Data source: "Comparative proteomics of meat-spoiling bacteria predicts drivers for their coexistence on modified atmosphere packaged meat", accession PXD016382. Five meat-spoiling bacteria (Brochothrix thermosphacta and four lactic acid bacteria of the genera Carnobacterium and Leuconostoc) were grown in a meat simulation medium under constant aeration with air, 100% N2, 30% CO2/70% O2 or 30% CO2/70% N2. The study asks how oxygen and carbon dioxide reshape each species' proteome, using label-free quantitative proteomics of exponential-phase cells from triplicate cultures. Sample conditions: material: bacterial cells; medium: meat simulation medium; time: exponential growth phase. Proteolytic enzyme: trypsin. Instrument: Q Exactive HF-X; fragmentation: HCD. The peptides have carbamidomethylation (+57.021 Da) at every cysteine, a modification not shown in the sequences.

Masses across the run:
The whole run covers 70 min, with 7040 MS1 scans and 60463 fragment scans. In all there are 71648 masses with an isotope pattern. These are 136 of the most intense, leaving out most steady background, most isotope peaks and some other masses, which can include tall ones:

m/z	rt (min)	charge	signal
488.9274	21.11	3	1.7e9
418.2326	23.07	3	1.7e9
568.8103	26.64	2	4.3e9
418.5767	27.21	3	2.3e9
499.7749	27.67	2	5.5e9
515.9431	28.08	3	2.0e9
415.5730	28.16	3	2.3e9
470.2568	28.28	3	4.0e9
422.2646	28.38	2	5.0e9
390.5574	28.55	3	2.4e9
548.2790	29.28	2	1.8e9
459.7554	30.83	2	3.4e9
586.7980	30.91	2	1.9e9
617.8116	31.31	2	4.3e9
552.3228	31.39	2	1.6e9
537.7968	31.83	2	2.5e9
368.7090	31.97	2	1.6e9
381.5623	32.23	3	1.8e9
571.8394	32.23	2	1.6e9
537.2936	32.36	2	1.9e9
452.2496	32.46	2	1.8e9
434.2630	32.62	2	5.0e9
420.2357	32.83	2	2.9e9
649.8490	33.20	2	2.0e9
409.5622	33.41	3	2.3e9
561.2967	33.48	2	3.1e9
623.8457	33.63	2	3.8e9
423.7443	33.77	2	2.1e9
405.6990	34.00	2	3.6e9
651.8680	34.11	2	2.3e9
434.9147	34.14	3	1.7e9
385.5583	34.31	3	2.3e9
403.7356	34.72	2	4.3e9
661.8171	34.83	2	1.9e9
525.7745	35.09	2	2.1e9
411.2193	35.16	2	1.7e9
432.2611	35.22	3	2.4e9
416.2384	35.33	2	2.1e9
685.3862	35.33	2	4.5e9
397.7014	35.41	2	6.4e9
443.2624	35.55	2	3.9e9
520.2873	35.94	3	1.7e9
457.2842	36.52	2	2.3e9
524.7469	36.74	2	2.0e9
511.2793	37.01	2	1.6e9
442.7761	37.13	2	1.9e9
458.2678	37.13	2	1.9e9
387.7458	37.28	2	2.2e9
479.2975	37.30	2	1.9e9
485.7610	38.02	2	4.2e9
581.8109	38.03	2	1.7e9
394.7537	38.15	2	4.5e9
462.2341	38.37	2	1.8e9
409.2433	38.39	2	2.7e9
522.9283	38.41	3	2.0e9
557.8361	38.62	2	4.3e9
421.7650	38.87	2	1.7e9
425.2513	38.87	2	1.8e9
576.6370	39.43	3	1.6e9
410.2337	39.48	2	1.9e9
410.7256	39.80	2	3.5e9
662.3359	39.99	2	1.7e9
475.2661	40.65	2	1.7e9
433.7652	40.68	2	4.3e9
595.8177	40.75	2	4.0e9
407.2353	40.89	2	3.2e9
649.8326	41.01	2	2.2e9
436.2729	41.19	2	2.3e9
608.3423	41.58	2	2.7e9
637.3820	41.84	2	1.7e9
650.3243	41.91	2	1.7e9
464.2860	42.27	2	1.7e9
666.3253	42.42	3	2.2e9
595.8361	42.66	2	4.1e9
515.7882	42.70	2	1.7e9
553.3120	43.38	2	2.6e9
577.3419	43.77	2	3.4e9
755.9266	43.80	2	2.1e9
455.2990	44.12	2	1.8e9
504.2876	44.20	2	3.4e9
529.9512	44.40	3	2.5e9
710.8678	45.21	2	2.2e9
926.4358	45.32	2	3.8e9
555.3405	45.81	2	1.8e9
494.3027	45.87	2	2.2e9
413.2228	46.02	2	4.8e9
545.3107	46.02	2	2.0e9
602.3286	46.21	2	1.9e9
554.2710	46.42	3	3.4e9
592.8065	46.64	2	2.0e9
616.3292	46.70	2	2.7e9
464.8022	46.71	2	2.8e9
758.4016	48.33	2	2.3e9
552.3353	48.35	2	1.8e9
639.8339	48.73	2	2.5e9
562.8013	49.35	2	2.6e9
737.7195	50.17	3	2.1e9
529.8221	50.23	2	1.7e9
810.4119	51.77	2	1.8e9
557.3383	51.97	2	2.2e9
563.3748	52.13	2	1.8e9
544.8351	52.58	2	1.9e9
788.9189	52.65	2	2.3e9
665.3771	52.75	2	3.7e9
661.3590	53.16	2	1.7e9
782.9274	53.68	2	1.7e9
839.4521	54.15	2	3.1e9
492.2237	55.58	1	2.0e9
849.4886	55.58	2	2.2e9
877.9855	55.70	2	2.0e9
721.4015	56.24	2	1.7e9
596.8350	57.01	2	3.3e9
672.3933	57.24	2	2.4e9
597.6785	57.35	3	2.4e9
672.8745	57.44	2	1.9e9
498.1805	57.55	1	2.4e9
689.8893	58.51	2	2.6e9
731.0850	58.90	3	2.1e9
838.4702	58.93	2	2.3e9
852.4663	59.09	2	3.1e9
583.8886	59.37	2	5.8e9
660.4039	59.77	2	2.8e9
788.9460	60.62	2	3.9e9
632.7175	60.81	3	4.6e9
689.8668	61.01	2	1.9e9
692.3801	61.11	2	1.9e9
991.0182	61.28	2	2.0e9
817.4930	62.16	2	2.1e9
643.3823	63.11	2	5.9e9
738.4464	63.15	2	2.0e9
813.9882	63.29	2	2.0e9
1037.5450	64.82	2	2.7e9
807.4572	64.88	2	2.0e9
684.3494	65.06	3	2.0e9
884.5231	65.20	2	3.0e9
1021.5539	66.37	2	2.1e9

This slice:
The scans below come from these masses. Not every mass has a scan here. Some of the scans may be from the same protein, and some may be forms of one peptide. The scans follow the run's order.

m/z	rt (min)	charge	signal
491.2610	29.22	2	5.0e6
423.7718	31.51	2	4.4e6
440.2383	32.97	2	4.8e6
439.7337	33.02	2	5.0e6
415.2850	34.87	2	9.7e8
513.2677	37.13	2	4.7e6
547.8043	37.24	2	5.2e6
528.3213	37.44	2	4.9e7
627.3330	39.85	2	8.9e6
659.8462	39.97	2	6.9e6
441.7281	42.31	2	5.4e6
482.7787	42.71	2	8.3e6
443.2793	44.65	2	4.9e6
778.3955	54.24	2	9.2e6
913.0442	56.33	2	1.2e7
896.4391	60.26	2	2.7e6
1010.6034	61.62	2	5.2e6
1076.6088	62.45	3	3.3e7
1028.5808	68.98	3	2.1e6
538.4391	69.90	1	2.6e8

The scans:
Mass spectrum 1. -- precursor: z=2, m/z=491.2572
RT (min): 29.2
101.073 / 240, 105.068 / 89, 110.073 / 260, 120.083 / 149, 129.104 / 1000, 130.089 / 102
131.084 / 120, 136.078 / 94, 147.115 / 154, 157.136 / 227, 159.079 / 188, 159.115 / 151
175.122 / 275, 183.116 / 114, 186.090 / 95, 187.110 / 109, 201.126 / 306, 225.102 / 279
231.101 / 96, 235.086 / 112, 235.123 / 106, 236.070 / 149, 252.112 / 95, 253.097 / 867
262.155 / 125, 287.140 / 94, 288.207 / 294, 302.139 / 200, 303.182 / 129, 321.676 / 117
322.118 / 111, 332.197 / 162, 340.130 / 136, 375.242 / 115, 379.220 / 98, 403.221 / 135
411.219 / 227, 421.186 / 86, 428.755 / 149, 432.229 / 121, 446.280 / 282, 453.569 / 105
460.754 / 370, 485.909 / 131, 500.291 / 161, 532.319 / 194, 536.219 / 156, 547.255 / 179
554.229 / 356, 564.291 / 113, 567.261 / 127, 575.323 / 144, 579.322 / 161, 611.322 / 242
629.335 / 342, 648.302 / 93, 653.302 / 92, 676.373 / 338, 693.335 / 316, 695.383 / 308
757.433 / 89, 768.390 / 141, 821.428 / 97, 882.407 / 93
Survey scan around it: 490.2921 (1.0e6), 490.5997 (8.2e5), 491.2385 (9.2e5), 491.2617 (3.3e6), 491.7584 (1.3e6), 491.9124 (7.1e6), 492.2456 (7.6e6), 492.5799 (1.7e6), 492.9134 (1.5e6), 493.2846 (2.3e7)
Fragment ions: 101.07: imm. Q, 129.10: y1-H2O, 130.09: y1-NH3, 131.08: a2, 136.08: imm. Y, 147.12: y1, 159.08: b2, 287.14: b3, 332.20: y3, 403.22: y7-H2O(2+), 532.32: y5, 695.38: y6
Likeliest peptide: TGQYSLGQK
How sure: 0.90
Source protein: Putative RNA methyltransferase (YfjO) (BTBSAS_10189, A0A2X0QC70)
Further peaks fit a co-eluting peptide: DHSVDVKEM(ox)EIR, 3+, precursor 491.91. Ions: 175.12: y1, 253.10: b2, 288.21: y2, 340.13: b3, 554.23: b5, 564.29: y4, 653.30: b6, 693.34: y5, 821.43: y6

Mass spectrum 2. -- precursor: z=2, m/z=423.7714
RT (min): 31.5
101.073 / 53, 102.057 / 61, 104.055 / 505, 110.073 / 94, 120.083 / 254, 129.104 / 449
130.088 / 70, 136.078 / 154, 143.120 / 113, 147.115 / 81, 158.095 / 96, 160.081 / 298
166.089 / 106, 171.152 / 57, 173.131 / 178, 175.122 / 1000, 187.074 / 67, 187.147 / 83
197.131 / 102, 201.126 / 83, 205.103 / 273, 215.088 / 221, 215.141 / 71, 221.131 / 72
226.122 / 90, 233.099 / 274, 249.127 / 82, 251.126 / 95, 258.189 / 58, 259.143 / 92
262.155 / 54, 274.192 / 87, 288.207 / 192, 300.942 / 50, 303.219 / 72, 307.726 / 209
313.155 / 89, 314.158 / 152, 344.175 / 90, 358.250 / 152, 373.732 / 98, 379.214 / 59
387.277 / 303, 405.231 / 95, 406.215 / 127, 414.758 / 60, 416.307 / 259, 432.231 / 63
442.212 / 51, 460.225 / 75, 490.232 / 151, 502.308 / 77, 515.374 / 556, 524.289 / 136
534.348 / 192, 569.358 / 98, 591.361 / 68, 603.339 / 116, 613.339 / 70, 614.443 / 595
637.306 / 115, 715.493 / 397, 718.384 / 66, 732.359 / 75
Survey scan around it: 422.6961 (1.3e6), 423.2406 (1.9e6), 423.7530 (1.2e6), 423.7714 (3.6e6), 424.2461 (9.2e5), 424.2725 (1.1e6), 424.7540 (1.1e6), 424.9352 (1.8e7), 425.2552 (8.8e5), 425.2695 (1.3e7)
Fragment ions: 104.06: imm. M, 158.10: y1-NH3, 173.13: int(TV-CO), 175.12: y1, 201.13: int(TV), 205.10: a2, 215.09: b2-H2O, 233.10: b2, 258.19: y4(2+), 303.22: y2, 307.73: y5(2+), 314.16: b3-H2O, 358.25: y6(2+), 416.31: y3, 515.37: y4, 614.44: y5, 715.49: y6
Likeliest peptide: MTVVIKR
How sure: 0.90
Source protein: Putative RNA methyltransferase (YfjO) (BTBSAS_10189, A0A2X0QC70)

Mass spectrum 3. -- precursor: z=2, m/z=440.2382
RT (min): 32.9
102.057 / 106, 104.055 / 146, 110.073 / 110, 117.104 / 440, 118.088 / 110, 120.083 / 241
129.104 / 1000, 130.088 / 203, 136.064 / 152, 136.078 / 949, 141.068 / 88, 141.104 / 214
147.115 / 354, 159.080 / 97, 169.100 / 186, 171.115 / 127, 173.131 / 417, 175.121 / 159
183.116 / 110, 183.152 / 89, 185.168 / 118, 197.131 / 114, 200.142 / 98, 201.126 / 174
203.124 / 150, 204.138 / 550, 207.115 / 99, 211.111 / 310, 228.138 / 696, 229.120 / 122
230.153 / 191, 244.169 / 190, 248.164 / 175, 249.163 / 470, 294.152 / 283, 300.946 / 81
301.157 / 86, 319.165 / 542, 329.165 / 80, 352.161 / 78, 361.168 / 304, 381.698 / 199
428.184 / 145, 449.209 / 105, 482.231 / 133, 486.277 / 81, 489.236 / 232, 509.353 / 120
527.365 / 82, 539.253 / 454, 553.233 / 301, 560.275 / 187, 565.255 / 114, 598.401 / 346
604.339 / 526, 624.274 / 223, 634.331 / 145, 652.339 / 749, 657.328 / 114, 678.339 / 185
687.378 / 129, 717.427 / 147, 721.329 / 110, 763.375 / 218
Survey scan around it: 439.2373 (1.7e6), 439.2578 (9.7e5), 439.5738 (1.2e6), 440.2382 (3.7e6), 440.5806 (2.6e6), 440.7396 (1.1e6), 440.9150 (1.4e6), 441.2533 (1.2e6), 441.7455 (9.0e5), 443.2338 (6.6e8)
Fragment ions: none
Likeliest peptide: not identified

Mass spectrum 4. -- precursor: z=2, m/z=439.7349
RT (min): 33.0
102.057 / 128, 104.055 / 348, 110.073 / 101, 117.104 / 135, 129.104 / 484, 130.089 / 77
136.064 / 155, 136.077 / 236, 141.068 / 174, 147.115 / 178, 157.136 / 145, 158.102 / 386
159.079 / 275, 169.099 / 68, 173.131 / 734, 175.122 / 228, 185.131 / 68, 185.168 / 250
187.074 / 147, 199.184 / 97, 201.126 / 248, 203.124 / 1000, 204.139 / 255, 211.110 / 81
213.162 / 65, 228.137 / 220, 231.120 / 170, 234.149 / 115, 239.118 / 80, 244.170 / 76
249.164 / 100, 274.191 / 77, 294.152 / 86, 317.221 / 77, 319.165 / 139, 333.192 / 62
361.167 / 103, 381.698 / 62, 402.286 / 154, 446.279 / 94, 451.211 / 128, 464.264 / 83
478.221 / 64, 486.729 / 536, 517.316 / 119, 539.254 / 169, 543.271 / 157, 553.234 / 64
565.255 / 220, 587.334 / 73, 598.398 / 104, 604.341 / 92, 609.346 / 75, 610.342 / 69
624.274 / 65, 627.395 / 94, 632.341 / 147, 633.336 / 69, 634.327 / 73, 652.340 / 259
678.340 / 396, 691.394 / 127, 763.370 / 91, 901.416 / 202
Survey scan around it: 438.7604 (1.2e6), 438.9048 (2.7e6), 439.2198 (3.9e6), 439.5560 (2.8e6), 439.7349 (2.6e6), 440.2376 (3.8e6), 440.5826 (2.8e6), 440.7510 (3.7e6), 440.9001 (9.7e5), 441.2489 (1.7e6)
Fragment ions: 102.06: imm. E, 129.10: y1-H2O, 130.09: y1-NH3, 147.12: y1, 173.13: a2, 201.13: b2, 234.15: y2, 478.22: y4, 565.26: y5, 678.34: y6
Likeliest peptide: SLLSDESK
How sure: 0.90
Source protein: DUF5068 domain-containing protein (CNY62_04765, A0A291BX06)

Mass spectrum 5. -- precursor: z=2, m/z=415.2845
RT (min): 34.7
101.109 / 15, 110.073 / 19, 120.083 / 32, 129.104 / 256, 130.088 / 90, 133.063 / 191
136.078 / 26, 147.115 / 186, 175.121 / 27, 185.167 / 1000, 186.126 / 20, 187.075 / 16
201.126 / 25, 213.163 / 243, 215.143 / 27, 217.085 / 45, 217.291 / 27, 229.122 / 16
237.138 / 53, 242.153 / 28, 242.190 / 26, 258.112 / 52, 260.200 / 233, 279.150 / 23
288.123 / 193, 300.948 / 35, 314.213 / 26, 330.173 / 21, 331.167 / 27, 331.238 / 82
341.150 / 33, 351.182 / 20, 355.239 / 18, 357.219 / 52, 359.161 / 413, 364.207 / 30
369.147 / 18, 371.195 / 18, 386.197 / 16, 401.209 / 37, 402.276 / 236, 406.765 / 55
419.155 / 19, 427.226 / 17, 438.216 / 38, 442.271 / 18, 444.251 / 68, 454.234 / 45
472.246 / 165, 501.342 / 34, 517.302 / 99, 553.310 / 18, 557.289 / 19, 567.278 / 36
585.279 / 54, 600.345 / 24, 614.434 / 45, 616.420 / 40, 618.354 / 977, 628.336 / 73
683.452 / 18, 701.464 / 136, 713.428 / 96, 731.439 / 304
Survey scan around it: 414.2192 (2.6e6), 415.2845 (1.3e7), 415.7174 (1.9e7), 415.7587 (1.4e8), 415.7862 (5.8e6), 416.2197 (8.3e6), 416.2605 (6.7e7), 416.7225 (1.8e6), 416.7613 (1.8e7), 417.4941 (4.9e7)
Fragment ions: 101.11: a1, 129.10: y1-H2O, 130.09: y1-NH3, 147.12: y1, 242.19: y2-H2O, 260.20: y2, 406.77: p-NH3(2+), 501.34: y4, 614.43: y5, 683.45: b6, 701.46: y6
Likeliest peptide: KSLIQIK
How sure: 0.90
Source protein: Large ribosomal subunit protein uL3 (rplC, A0A1D2JVA2)

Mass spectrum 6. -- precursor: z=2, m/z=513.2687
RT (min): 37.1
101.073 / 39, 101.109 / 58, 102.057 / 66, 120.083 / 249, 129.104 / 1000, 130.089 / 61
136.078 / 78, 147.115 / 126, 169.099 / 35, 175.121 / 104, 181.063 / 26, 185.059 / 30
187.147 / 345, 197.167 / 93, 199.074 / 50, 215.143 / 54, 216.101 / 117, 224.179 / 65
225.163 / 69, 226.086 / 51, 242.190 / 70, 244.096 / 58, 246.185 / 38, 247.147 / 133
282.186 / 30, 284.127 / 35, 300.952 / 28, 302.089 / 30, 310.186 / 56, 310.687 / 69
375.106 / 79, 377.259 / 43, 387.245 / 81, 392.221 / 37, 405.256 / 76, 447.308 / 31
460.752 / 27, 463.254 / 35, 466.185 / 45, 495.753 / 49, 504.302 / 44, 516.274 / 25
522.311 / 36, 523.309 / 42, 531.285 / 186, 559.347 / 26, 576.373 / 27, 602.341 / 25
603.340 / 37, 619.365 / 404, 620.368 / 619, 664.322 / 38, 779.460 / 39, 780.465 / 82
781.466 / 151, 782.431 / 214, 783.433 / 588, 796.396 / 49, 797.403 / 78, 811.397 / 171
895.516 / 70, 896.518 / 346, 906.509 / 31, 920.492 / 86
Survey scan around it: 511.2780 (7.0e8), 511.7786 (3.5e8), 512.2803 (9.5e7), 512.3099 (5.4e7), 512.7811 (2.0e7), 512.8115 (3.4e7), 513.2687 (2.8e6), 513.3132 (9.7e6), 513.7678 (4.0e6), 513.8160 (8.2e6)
Fragment ions: 101.11: imm. K, 102.06: imm. E, 120.08: imm. F, 129.10: y1-H2O, 130.09: y1-NH3, 147.12: y1, 187.15: a2, 215.14: b2, 463.25: b4, 664.32: y6, 811.40: y7
Likeliest peptide: TIFTDTEAK
How sure: 0.90
Source protein: DUF5068 domain-containing protein (CNY62_04765, A0A291BX06)

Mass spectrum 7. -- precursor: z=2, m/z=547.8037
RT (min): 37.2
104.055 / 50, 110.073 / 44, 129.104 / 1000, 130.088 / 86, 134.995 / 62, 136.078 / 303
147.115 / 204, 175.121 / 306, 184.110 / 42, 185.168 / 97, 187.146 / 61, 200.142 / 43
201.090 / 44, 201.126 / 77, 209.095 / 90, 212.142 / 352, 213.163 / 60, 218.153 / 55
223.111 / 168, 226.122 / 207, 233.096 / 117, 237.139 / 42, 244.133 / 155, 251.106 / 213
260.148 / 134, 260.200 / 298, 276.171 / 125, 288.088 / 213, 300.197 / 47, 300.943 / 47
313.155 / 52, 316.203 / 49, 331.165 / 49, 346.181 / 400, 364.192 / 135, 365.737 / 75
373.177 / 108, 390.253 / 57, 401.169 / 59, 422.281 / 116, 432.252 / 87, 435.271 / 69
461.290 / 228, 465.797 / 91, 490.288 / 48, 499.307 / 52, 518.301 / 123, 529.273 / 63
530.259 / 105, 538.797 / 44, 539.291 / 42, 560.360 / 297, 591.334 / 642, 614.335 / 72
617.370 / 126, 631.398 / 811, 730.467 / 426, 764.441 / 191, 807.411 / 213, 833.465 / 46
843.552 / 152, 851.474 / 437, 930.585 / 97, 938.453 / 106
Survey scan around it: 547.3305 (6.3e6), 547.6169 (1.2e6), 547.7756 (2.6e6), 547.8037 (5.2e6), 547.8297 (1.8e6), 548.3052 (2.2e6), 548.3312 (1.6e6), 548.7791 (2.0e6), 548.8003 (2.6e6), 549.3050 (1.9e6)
Fragment ions: 175.12: y1, 226.12: b2-H2O, 244.13: b2, 276.17: y2, 313.16: b3-H2O, 331.17: b3, 490.29: y8(2+), 518.30: y4, 538.80: p-H2O(2+), 539.29: p-NH3(2+), 617.37: y5, 764.44: y6, 833.47: y7-H2O, 851.47: y7
Likeliest peptide: DKSFVLETR
How sure: 0.99
Source protein: DUF5068 domain-containing protein (CNY62_04765, A0A291BX06)
Further peaks fit a co-eluting peptide: YSLVAVASKR, 2+, precursor 547.33. Ions: 251.11: b2, 364.19: b3, 390.25: y3, 461.29: y4, 560.36: y5, 631.40: y6, 730.47: y7, 843.55: y8, 930.59: y9

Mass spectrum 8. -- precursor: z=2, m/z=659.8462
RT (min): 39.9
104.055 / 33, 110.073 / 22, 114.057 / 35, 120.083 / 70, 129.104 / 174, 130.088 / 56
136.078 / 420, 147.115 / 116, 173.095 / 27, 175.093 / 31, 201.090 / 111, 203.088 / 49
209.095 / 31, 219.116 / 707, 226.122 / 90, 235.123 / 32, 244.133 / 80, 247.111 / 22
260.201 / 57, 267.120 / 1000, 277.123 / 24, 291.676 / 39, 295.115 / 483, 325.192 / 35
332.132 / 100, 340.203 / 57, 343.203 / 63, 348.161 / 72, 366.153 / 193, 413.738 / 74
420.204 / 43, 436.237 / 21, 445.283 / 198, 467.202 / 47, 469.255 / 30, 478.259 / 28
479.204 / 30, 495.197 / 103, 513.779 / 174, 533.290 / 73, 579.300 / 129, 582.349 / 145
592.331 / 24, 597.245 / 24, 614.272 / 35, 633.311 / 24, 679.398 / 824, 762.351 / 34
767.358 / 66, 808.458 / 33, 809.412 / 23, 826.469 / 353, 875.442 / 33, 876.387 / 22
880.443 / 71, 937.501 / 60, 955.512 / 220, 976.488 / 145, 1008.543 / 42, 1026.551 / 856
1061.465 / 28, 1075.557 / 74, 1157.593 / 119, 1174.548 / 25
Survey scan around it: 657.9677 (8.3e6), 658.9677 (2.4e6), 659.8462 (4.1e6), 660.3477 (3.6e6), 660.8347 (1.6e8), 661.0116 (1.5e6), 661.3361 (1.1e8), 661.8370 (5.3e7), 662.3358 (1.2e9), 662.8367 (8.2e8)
Fragment ions: 129.10: y1-H2O, 130.09: y1-NH3, 147.12: y1, 226.12: b2-H2O, 244.13: b2, 325.19: b3-H2O, 343.20: b3, 633.31: y5, 762.35: y6, 875.44: y7, 976.49: y8, 1075.56: y9
Likeliest peptide: DKVTLENWGEK
How sure: 0.90
Source protein: DUF5068 domain-containing protein (CNY62_04765, A0A291BX06)
Further peaks fit a co-eluting peptide: YMAEFPHGQLK, 2+, precursor 660.83. Ions: 260.20: y2, 295.12: b2, 366.15: b3, 445.28: y4, 495.20: b4, 679.40: y6, 826.47: y7, 876.39: b7, 955.51: y8, 1026.55: y9, 1061.47: b9, 1157.59: y10, 1174.55: b10

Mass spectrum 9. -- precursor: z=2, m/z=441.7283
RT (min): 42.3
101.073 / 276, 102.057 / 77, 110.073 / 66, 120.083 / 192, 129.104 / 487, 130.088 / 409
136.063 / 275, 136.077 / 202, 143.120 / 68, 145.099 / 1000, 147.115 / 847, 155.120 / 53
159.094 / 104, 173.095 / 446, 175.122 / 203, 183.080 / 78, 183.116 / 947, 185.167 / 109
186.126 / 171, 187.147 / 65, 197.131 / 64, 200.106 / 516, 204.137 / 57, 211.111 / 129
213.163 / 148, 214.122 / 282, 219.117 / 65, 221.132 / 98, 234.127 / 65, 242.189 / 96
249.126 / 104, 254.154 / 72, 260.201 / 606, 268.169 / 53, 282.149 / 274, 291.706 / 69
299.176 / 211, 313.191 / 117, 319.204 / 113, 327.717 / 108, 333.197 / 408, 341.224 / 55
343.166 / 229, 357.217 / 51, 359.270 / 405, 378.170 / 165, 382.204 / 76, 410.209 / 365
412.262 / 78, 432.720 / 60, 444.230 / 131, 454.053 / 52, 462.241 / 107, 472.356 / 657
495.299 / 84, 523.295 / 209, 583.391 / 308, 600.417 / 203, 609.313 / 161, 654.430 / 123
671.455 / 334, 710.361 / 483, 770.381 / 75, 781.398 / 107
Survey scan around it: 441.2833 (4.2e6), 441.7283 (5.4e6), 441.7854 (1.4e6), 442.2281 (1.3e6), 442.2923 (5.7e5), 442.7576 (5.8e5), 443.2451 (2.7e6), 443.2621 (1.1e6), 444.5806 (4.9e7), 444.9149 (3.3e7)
Fragment ions: 102.06: imm. E, 120.08: imm. F, 129.10: y1-H2O, 130.09: y1-NH3, 145.10: a2, 147.12: y1, 159.09: imm. W, 173.10: b2, 333.20: y2, 378.17: int(TFE), 432.72: p-H2O(2+), 444.23: y3-H2O, 462.24: y3, 609.31: y4, 710.36: y5, 781.40: y6
Likeliest peptide: TATFEWK
How sure: 0.99
Source protein: DUF5068 domain-containing protein (CNY62_04765, A0A291BX06)

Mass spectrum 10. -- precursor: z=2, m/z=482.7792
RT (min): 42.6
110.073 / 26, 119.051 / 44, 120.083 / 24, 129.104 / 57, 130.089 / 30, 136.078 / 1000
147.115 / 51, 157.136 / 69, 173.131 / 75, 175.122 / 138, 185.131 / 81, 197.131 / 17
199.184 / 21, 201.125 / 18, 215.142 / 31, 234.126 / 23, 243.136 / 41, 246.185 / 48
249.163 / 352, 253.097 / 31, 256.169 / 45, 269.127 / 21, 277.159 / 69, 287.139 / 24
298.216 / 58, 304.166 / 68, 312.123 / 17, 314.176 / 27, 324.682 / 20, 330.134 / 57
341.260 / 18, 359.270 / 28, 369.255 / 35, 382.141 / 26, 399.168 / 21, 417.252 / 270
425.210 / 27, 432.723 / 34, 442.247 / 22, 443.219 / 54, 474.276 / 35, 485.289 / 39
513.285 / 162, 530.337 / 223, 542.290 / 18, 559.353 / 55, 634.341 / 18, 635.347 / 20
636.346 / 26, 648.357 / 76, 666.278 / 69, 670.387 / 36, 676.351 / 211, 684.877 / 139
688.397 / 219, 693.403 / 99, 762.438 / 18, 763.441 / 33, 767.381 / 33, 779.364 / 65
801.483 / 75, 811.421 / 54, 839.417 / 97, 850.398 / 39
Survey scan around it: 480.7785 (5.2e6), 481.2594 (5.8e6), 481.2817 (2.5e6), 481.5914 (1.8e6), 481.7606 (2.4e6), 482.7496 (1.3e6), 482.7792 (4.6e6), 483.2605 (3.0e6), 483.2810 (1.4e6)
Fragment ions: 129.10: y1-H2O, 130.09: y1-NH3, 136.08: imm. Y, 147.12: y1, 246.19: y2, 249.16: a2, 277.16: b2, 312.12: int(EAE-H2O), 314.18: int(LEA), 330.13: int(EAE), 341.26: y3-H2O, 359.27: y3, 443.22: int(LEAE), 559.35: y5, 670.39: y6-H2O, 688.40: y6, 801.48: y7
Likeliest peptide: YLEAELVK
How sure: 0.99
Source protein: Putative RNA methyltransferase (YfjO) (BTBSAS_10189, A0A2X0QC70)

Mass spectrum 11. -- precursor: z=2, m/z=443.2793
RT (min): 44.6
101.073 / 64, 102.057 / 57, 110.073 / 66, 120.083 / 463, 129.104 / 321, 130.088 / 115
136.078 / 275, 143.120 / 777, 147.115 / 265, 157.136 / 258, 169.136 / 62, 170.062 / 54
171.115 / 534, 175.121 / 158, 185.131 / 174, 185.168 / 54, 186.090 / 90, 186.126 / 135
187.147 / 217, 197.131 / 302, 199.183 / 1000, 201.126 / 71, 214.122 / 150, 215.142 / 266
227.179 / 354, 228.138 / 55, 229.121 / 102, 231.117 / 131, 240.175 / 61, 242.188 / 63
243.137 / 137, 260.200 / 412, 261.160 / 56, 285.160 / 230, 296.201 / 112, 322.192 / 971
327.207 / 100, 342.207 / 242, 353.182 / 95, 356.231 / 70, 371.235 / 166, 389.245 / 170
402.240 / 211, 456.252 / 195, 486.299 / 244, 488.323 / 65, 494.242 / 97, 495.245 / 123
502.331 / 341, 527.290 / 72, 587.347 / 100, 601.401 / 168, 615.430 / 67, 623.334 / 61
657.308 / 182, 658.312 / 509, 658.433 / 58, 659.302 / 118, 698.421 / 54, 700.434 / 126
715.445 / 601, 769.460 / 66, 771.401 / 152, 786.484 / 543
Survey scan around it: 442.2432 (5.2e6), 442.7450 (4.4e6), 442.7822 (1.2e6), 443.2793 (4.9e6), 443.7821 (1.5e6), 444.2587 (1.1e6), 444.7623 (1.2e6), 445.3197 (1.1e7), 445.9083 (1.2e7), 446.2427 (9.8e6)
Fragment ions: 102.06: imm. E, 129.10: y1-H2O, 130.09: y1-NH3, 143.12: a2, 147.12: y1, 171.12: b2, 242.19: y2-H2O, 260.20: y2, 285.16: b3, 327.21: int(NVL), 342.21: int(VLE), 371.24: y3-H2O, 389.25: y3, 456.25: int(NVLE), 502.33: y4, 601.40: y5, 698.42: y6-NH3, 715.45: y6, 769.46: y7-NH3, 786.48: y7
Likeliest peptide: VANVLELK
How sure: 0.99
Source protein: Putative RNA methyltransferase (YfjO) (BTBSAS_10189, A0A2X0QC70)

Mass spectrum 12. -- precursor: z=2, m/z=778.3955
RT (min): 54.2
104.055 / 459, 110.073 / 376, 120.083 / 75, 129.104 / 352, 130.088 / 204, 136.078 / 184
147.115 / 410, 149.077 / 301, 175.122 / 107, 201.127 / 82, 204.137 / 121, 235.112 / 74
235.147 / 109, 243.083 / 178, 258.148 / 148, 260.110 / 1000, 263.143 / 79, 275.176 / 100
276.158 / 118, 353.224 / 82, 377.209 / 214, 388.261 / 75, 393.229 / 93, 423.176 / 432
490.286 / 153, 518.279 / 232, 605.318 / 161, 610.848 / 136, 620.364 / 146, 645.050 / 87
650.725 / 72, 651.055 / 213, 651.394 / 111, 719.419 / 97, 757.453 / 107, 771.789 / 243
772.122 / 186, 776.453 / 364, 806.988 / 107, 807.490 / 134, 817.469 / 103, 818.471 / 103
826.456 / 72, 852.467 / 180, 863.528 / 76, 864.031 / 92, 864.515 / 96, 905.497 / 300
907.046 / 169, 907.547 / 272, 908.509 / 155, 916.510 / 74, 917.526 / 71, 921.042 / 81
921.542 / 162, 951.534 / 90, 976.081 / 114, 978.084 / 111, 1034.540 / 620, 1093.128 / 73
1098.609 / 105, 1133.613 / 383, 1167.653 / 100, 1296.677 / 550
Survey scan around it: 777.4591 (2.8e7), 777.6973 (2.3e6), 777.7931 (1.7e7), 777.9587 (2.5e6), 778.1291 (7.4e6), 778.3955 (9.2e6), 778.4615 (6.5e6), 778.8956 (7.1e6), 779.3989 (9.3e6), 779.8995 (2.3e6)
Fragment ions: 104.06: imm. M, 120.08: imm. F, 136.08: imm. Y, 175.12: y1, 235.15: int(YV-CO), 243.08: b2-NH3, 260.11: b2, 263.14: int(YV), 393.23: y3, 423.18: b3, 620.36: y5, 776.45: y7, 905.50: y8, 1034.54: y9, 1133.61: y10, 1296.68: y11
Likeliest peptide: MQYVEEGVNLFAR
How sure: 0.99
Source protein: Uncharacterized protein (BTBSAS_70123, A0A1D2LG58)
Further peaks fit a co-eluting peptide: LRDINVDIIDLAGK, 2+, precursor 777.96. Ions: 147.12: y1, 204.14: y2, 275.18: y3, 388.26: y4, 826.46: b7, 1167.65: b10

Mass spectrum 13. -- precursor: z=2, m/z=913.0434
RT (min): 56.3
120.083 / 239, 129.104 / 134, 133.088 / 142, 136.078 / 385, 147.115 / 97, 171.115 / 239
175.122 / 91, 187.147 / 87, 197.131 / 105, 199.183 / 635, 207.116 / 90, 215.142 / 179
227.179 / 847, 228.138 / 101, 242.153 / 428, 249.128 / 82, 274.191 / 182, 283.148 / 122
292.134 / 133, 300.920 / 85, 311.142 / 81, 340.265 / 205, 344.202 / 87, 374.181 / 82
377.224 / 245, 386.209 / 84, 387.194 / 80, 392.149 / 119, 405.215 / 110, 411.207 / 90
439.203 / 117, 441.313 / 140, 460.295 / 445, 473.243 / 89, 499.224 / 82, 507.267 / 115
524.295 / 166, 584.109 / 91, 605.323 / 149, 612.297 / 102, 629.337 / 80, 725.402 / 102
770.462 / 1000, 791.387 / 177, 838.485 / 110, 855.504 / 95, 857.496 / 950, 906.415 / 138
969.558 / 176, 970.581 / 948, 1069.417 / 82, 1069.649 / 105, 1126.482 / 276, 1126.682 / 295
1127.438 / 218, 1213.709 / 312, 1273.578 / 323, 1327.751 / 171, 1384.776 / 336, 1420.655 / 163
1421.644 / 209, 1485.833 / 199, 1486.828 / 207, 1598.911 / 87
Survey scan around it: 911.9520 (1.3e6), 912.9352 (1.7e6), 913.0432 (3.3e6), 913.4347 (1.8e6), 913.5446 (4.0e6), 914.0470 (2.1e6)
Fragment ions: 187.15: int(LT-CO), 197.13: int(LT-H2O), 199.18: a2, 215.14: int(LT), 227.18: b2, 274.19: y2, 340.27: b3, 386.21: int(LTGN), 441.31: b4, 460.30: y4, 770.46: y7, 838.49: b9-NH3, 855.50: b9, 857.50: y8, 970.58: y9, 1069.65: y10, 1126.68: y11, 1213.71: y12, 1327.75: y13, 1384.78: y14, 1485.83: y15, 1486.83: y15 iso1, 1598.91: y16
Likeliest peptide: LILTGNSGVLSPNVSVRV
How sure: 0.99
Source protein: Iron-sulfur cluster biosynthesis family protein (CNY62_08015, A0A1D2LKT8)
Further peaks fit a co-eluting peptide: LGAYFFGYDGESLEEK, 2+, precursor 912.93. Ions: 147.12: y1, 171.12: b2, 242.15: b3, 605.32: y5, 791.39: y7, 906.42: y8, 1273.58: y11, 1420.66: b13

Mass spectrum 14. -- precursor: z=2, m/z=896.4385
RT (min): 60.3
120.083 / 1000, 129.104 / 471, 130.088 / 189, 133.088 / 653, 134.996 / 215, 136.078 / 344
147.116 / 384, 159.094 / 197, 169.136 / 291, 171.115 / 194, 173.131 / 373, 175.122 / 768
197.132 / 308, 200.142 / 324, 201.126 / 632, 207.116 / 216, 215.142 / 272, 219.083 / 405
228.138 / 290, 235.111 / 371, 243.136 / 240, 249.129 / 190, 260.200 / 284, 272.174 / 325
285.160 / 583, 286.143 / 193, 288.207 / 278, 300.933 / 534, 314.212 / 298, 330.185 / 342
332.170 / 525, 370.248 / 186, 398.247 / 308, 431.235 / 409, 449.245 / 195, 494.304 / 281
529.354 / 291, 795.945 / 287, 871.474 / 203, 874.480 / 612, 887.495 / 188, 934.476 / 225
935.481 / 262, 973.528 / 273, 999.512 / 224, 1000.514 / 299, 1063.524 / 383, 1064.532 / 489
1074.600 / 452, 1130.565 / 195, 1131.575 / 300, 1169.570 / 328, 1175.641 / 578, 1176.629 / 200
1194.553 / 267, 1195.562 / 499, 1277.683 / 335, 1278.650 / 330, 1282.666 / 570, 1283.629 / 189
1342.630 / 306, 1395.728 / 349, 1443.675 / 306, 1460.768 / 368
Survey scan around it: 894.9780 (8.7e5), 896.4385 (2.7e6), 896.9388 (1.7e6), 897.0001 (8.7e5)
Fragment ions: 120.08: imm. F, 175.12: y1, 207.12: a2, 235.11: b2, 288.21: y2, 330.19: b3-H2O, 431.24: b4-H2O, 449.25: b4, 529.35: y4, 934.48: y7, 935.48: y7 iso1, 1063.52: y8, 1064.53: y8 iso1, 1130.57: y9-CH4SO, 1131.58: y9-CH4SO iso1
Likeliest peptide: FSLTFMEEEM(ox)QLIR isolated at M+2
How sure: 0.90
Source protein: Iron-sulfur cluster biosynthesis family protein (CNY62_08015, A0A1D2LKT8)

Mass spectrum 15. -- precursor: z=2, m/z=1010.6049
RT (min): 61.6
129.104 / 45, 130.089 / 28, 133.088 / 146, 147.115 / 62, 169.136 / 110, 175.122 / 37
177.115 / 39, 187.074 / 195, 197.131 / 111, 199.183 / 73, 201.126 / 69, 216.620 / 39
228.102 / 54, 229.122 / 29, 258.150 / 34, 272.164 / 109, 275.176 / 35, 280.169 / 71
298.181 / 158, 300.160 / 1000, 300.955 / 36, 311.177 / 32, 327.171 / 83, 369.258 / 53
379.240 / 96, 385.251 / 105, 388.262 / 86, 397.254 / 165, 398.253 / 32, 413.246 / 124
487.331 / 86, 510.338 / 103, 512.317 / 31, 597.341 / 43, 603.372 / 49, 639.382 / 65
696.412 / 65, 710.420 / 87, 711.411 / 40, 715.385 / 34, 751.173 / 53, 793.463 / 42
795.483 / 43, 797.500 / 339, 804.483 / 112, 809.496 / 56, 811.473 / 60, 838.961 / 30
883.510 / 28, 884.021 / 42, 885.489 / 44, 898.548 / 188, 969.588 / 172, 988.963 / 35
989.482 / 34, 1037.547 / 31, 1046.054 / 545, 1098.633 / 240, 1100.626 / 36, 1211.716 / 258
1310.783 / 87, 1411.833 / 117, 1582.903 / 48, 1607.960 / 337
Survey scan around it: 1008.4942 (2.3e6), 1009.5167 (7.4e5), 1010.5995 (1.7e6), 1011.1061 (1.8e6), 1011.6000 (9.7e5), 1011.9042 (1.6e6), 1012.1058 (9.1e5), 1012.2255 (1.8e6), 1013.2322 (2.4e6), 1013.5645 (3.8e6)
Fragment ions: 129.10: y1-H2O, 130.09: y1-NH3, 147.12: y1, 169.14: int(PV-CO), 187.07: b2, 197.13: int(PV), 201.13: int(VT), 258.15: y2-NH3, 272.16: a3, 275.18: y2, 280.17: int(PVT-H2O), 298.18: int(PVT), 300.16: b3, 311.18: int(PNV), 385.25: a4, 388.26: y3, 413.25: b4, 487.33: y4, 510.34: int(PVTVI), 639.38: int(PVTVIE), 710.42: b7, 795.48: y15-H2O(2+), 797.50: y7, 804.48: y15(2+), 809.50: b8, 898.55: y8, 969.59: y9, 1098.63: y10, 1211.72: y11, 1310.78: y12, 1411.83: y13, 1607.96: y15
Likeliest peptide: GELIPVTVIEATPNVVLQK
How sure: 0.99
Source protein: Large ribosomal subunit protein uL3 (rplC, A0A1D2JVA2)

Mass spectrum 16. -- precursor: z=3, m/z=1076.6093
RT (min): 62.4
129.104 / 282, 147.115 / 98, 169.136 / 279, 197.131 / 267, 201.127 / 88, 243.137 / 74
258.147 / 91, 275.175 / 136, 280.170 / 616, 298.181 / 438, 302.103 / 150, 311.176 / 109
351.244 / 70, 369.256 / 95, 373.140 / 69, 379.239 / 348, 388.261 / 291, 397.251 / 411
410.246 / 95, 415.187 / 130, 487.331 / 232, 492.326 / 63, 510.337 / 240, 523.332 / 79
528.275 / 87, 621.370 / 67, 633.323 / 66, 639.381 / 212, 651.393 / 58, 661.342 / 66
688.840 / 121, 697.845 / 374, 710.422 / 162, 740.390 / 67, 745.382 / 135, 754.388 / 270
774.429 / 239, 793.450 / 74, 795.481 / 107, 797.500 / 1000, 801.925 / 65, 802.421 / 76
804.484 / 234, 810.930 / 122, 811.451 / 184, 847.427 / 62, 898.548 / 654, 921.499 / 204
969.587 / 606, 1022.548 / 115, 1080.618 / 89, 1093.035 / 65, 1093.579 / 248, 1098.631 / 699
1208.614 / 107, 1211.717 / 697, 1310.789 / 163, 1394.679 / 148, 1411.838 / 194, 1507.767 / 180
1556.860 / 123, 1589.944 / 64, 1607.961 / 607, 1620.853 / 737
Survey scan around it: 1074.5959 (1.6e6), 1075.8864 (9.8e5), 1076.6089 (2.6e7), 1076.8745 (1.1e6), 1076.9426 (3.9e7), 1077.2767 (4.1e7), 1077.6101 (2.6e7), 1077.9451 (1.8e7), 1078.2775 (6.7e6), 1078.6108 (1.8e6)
Compared with scan 15, the neutral mass is about 1207.61 Da heavier. Shared peaks include that scan's y8, y9, y10, y11, y12, y13, y15 and y15(2+). Shifted by that mass: that scan's b2 to 1394.68 (b13 here), b3 to 1507.77 (b14 here), b4 to 1620.85 (b15 here).
Fragment ions: 129.10: y1-H2O, 147.12: y1, 169.14: int(PV-CO), 197.13: int(PV), 201.13: int(VT), 243.14: int(EL), 258.15: y2-NH3, 275.18: y2, 280.17: int(PVT-H2O), 298.18: int(PVT), 302.10: int(N(deam)GE), 311.18: int(PNV), 373.14: int(AN(deam)GE), 388.26: y3, 397.25: int(PVTV), 410.25: int(PNVV), 415.19: int(N(deam)GEL), 487.33: y4, 510.34: int(PVTVI), 523.33: int(PNVVL), 633.32: b12(2+), 639.38: int(PVTVIE), 651.39: int(PNVVLQ), 661.34: b6, 688.84: b13-H2O(2+), 697.85: b13(2+), 745.38: b14-H2O(2+), 754.39: b14(2+), 774.43: b7, 795.48: y15-H2O(2+), 797.50: y7, 801.93: b15-H2O(2+), 802.42: b15-NH3(2+), 804.48: y15(2+), 810.93: b15(2+), 898.55: y8, 921.50: b8, 969.59: y9, 1022.55: b9, 1080.62: y10-H2O, 1093.58: b10, 1098.63: y10, 1208.61: b11, 1211.72: y11, 1310.79: y12, 1394.68: b13, 1411.84: y13, 1507.77: b14, 1556.86: b15-CH4SO, 1589.94: y15-H2O, 1607.96: y15, 1620.85: b15
Likeliest peptide: KVGM(ox)TQIFTAN(deam)GELIPVTVIEATPNVVLQK
How sure: 0.98
Source protein: Large ribosomal subunit protein uL3 (rplC, A0A1D2JVA2)

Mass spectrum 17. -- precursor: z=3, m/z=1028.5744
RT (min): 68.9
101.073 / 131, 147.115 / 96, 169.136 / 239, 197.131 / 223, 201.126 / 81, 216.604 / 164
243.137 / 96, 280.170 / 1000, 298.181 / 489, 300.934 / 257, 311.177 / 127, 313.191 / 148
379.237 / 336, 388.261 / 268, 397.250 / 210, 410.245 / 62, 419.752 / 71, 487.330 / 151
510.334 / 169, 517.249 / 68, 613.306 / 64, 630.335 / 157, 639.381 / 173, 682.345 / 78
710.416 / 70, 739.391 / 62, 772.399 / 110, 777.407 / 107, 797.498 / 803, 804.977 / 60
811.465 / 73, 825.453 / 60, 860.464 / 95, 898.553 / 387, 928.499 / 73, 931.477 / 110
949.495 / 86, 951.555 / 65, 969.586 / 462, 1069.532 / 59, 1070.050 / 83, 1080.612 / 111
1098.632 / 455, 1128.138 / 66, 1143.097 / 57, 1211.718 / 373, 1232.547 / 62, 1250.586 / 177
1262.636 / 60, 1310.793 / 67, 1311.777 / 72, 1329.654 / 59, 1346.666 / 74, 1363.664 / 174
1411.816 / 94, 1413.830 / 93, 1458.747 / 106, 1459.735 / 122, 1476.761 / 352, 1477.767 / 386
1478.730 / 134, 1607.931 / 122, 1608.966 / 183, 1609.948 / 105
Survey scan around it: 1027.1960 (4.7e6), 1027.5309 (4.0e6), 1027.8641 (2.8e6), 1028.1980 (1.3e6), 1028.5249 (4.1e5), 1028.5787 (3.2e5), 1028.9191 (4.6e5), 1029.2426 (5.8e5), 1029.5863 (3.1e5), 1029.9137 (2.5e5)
Compared with scan 16, this peptide measures about 144.10 Da lighter. Recurring here: scan 16's y3, y4, y7, y8, y9, y10, y11 and y12. Shifted by that mass: scan 16's b6 to 517.25 (b5 here), b7 to 630.34 (b6 here), b8 to 777.41 (b7 here), b10 to 949.50 (b9 here), b13 to 1250.59 (b12 here).
Fragment ions: 101.07: imm. Q, 147.12: y1, 169.14: int(PV-CO), 197.13: int(PV), 201.13: int(VT), 243.14: int(EL), 280.17: int(PVT-H2O), 298.18: int(PVT), 311.18: int(PNV), 313.19: int(NVV), 388.26: y3, 397.25: int(PVTV), 410.25: int(PNVV), 487.33: y4, 510.33: int(PVTVI), 517.25: b5, 613.31: b6-NH3, 630.34: b6, 639.38: int(PVTVIE), 777.41: b7, 797.50: y7, 898.55: y8, 931.48: b9-H2O, 949.50: b9, 969.59: y9, 1080.61: y10-H2O, 1098.63: y10, 1211.72: y11, 1250.59: b12, 1310.79: y12, 1363.66: b13, 1458.75: b14-H2O, 1459.74: b14-NH3, 1476.76: b14, 1477.77: b14 iso1
Likeliest peptide: VGMTQIFTAN(deam)GELIPVTVIEATPNVVLQK
How sure: 0.95
Source protein: Large ribosomal subunit protein uL3 (rplC, A0A1D2JVA2)

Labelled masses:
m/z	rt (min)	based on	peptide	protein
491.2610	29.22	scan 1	TGQYSLGQK	Putative RNA methyltransferase (YfjO) (A0A2X0QC70)
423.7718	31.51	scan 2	MTVVIKR	Putative RNA methyltransferase (YfjO) (A0A2X0QC70)
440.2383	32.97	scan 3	unlabelled	-
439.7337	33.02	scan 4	SLLSDESK	DUF5068 domain-containing protein (A0A291BX06)
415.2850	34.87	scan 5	KSLIQIK	rplC
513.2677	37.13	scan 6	TIFTDTEAK	DUF5068 domain-containing protein (A0A291BX06)
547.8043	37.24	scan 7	DKSFVLETR	DUF5068 domain-containing protein (A0A291BX06)
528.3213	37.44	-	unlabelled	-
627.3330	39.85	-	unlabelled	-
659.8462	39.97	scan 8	DKVTLENWGEK	DUF5068 domain-containing protein (A0A291BX06)
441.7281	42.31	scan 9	TATFEWK	DUF5068 domain-containing protein (A0A291BX06)
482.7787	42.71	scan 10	YLEAELVK	Putative RNA methyltransferase (YfjO) (A0A2X0QC70)
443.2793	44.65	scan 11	VANVLELK	Putative RNA methyltransferase (YfjO) (A0A2X0QC70)
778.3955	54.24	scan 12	MQYVEEGVNLFAR	Uncharacterized protein (A0A1D2LG58)
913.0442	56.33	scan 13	LILTGNSGVLSPNVSVRV	Iron-sulfur cluster biosynthesis family protein (A0A1D2LKT8)
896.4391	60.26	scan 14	FSLTFMEEEM(ox)QLIR isolated at M+2	Iron-sulfur cluster biosynthesis family protein (A0A1D2LKT8)
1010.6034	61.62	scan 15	GELIPVTVIEATPNVVLQK	rplC
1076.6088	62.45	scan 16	KVGM(ox)TQIFTAN(deam)GELIPVTVIEATPNVVLQK	rplC
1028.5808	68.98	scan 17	VGMTQIFTAN(deam)GELIPVTVIEATPNVVLQK	rplC
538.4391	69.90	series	likely an ethoxylated polymer, in a series with steps of C2H4O	-

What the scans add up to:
- Scans 1, 2, 10 and 11: 4 peptides of Putative RNA methyltransferase (YfjO) (BTBSAS_10189, A0A2X0QC70). These scans cover residues 7-22, 60-67 and 306-313 of its 461 residues.
- Scans 4, 6, 7, 8 and 9: 5 peptides of DUF5068 domain-containing protein (CNY62_04765, A0A291BX06). These scans cover residues 93-101, 177-184, 272-282, 404-412 and 427-433 of its 434 residues.
- Scans 5, 15, 16 and 17: 4 peptides of Large ribosomal subunit protein uL3 (rplC, A0A1D2JVA2). These scans cover residues 9-38 and 197-203 of its 208 residues.
- Scans 13 and 14: 2 peptides of Iron-sulfur cluster biosynthesis family protein (CNY62_08015, A0A1D2LKT8). These scans cover residues 70-83 and 90-107 of its 107 residues.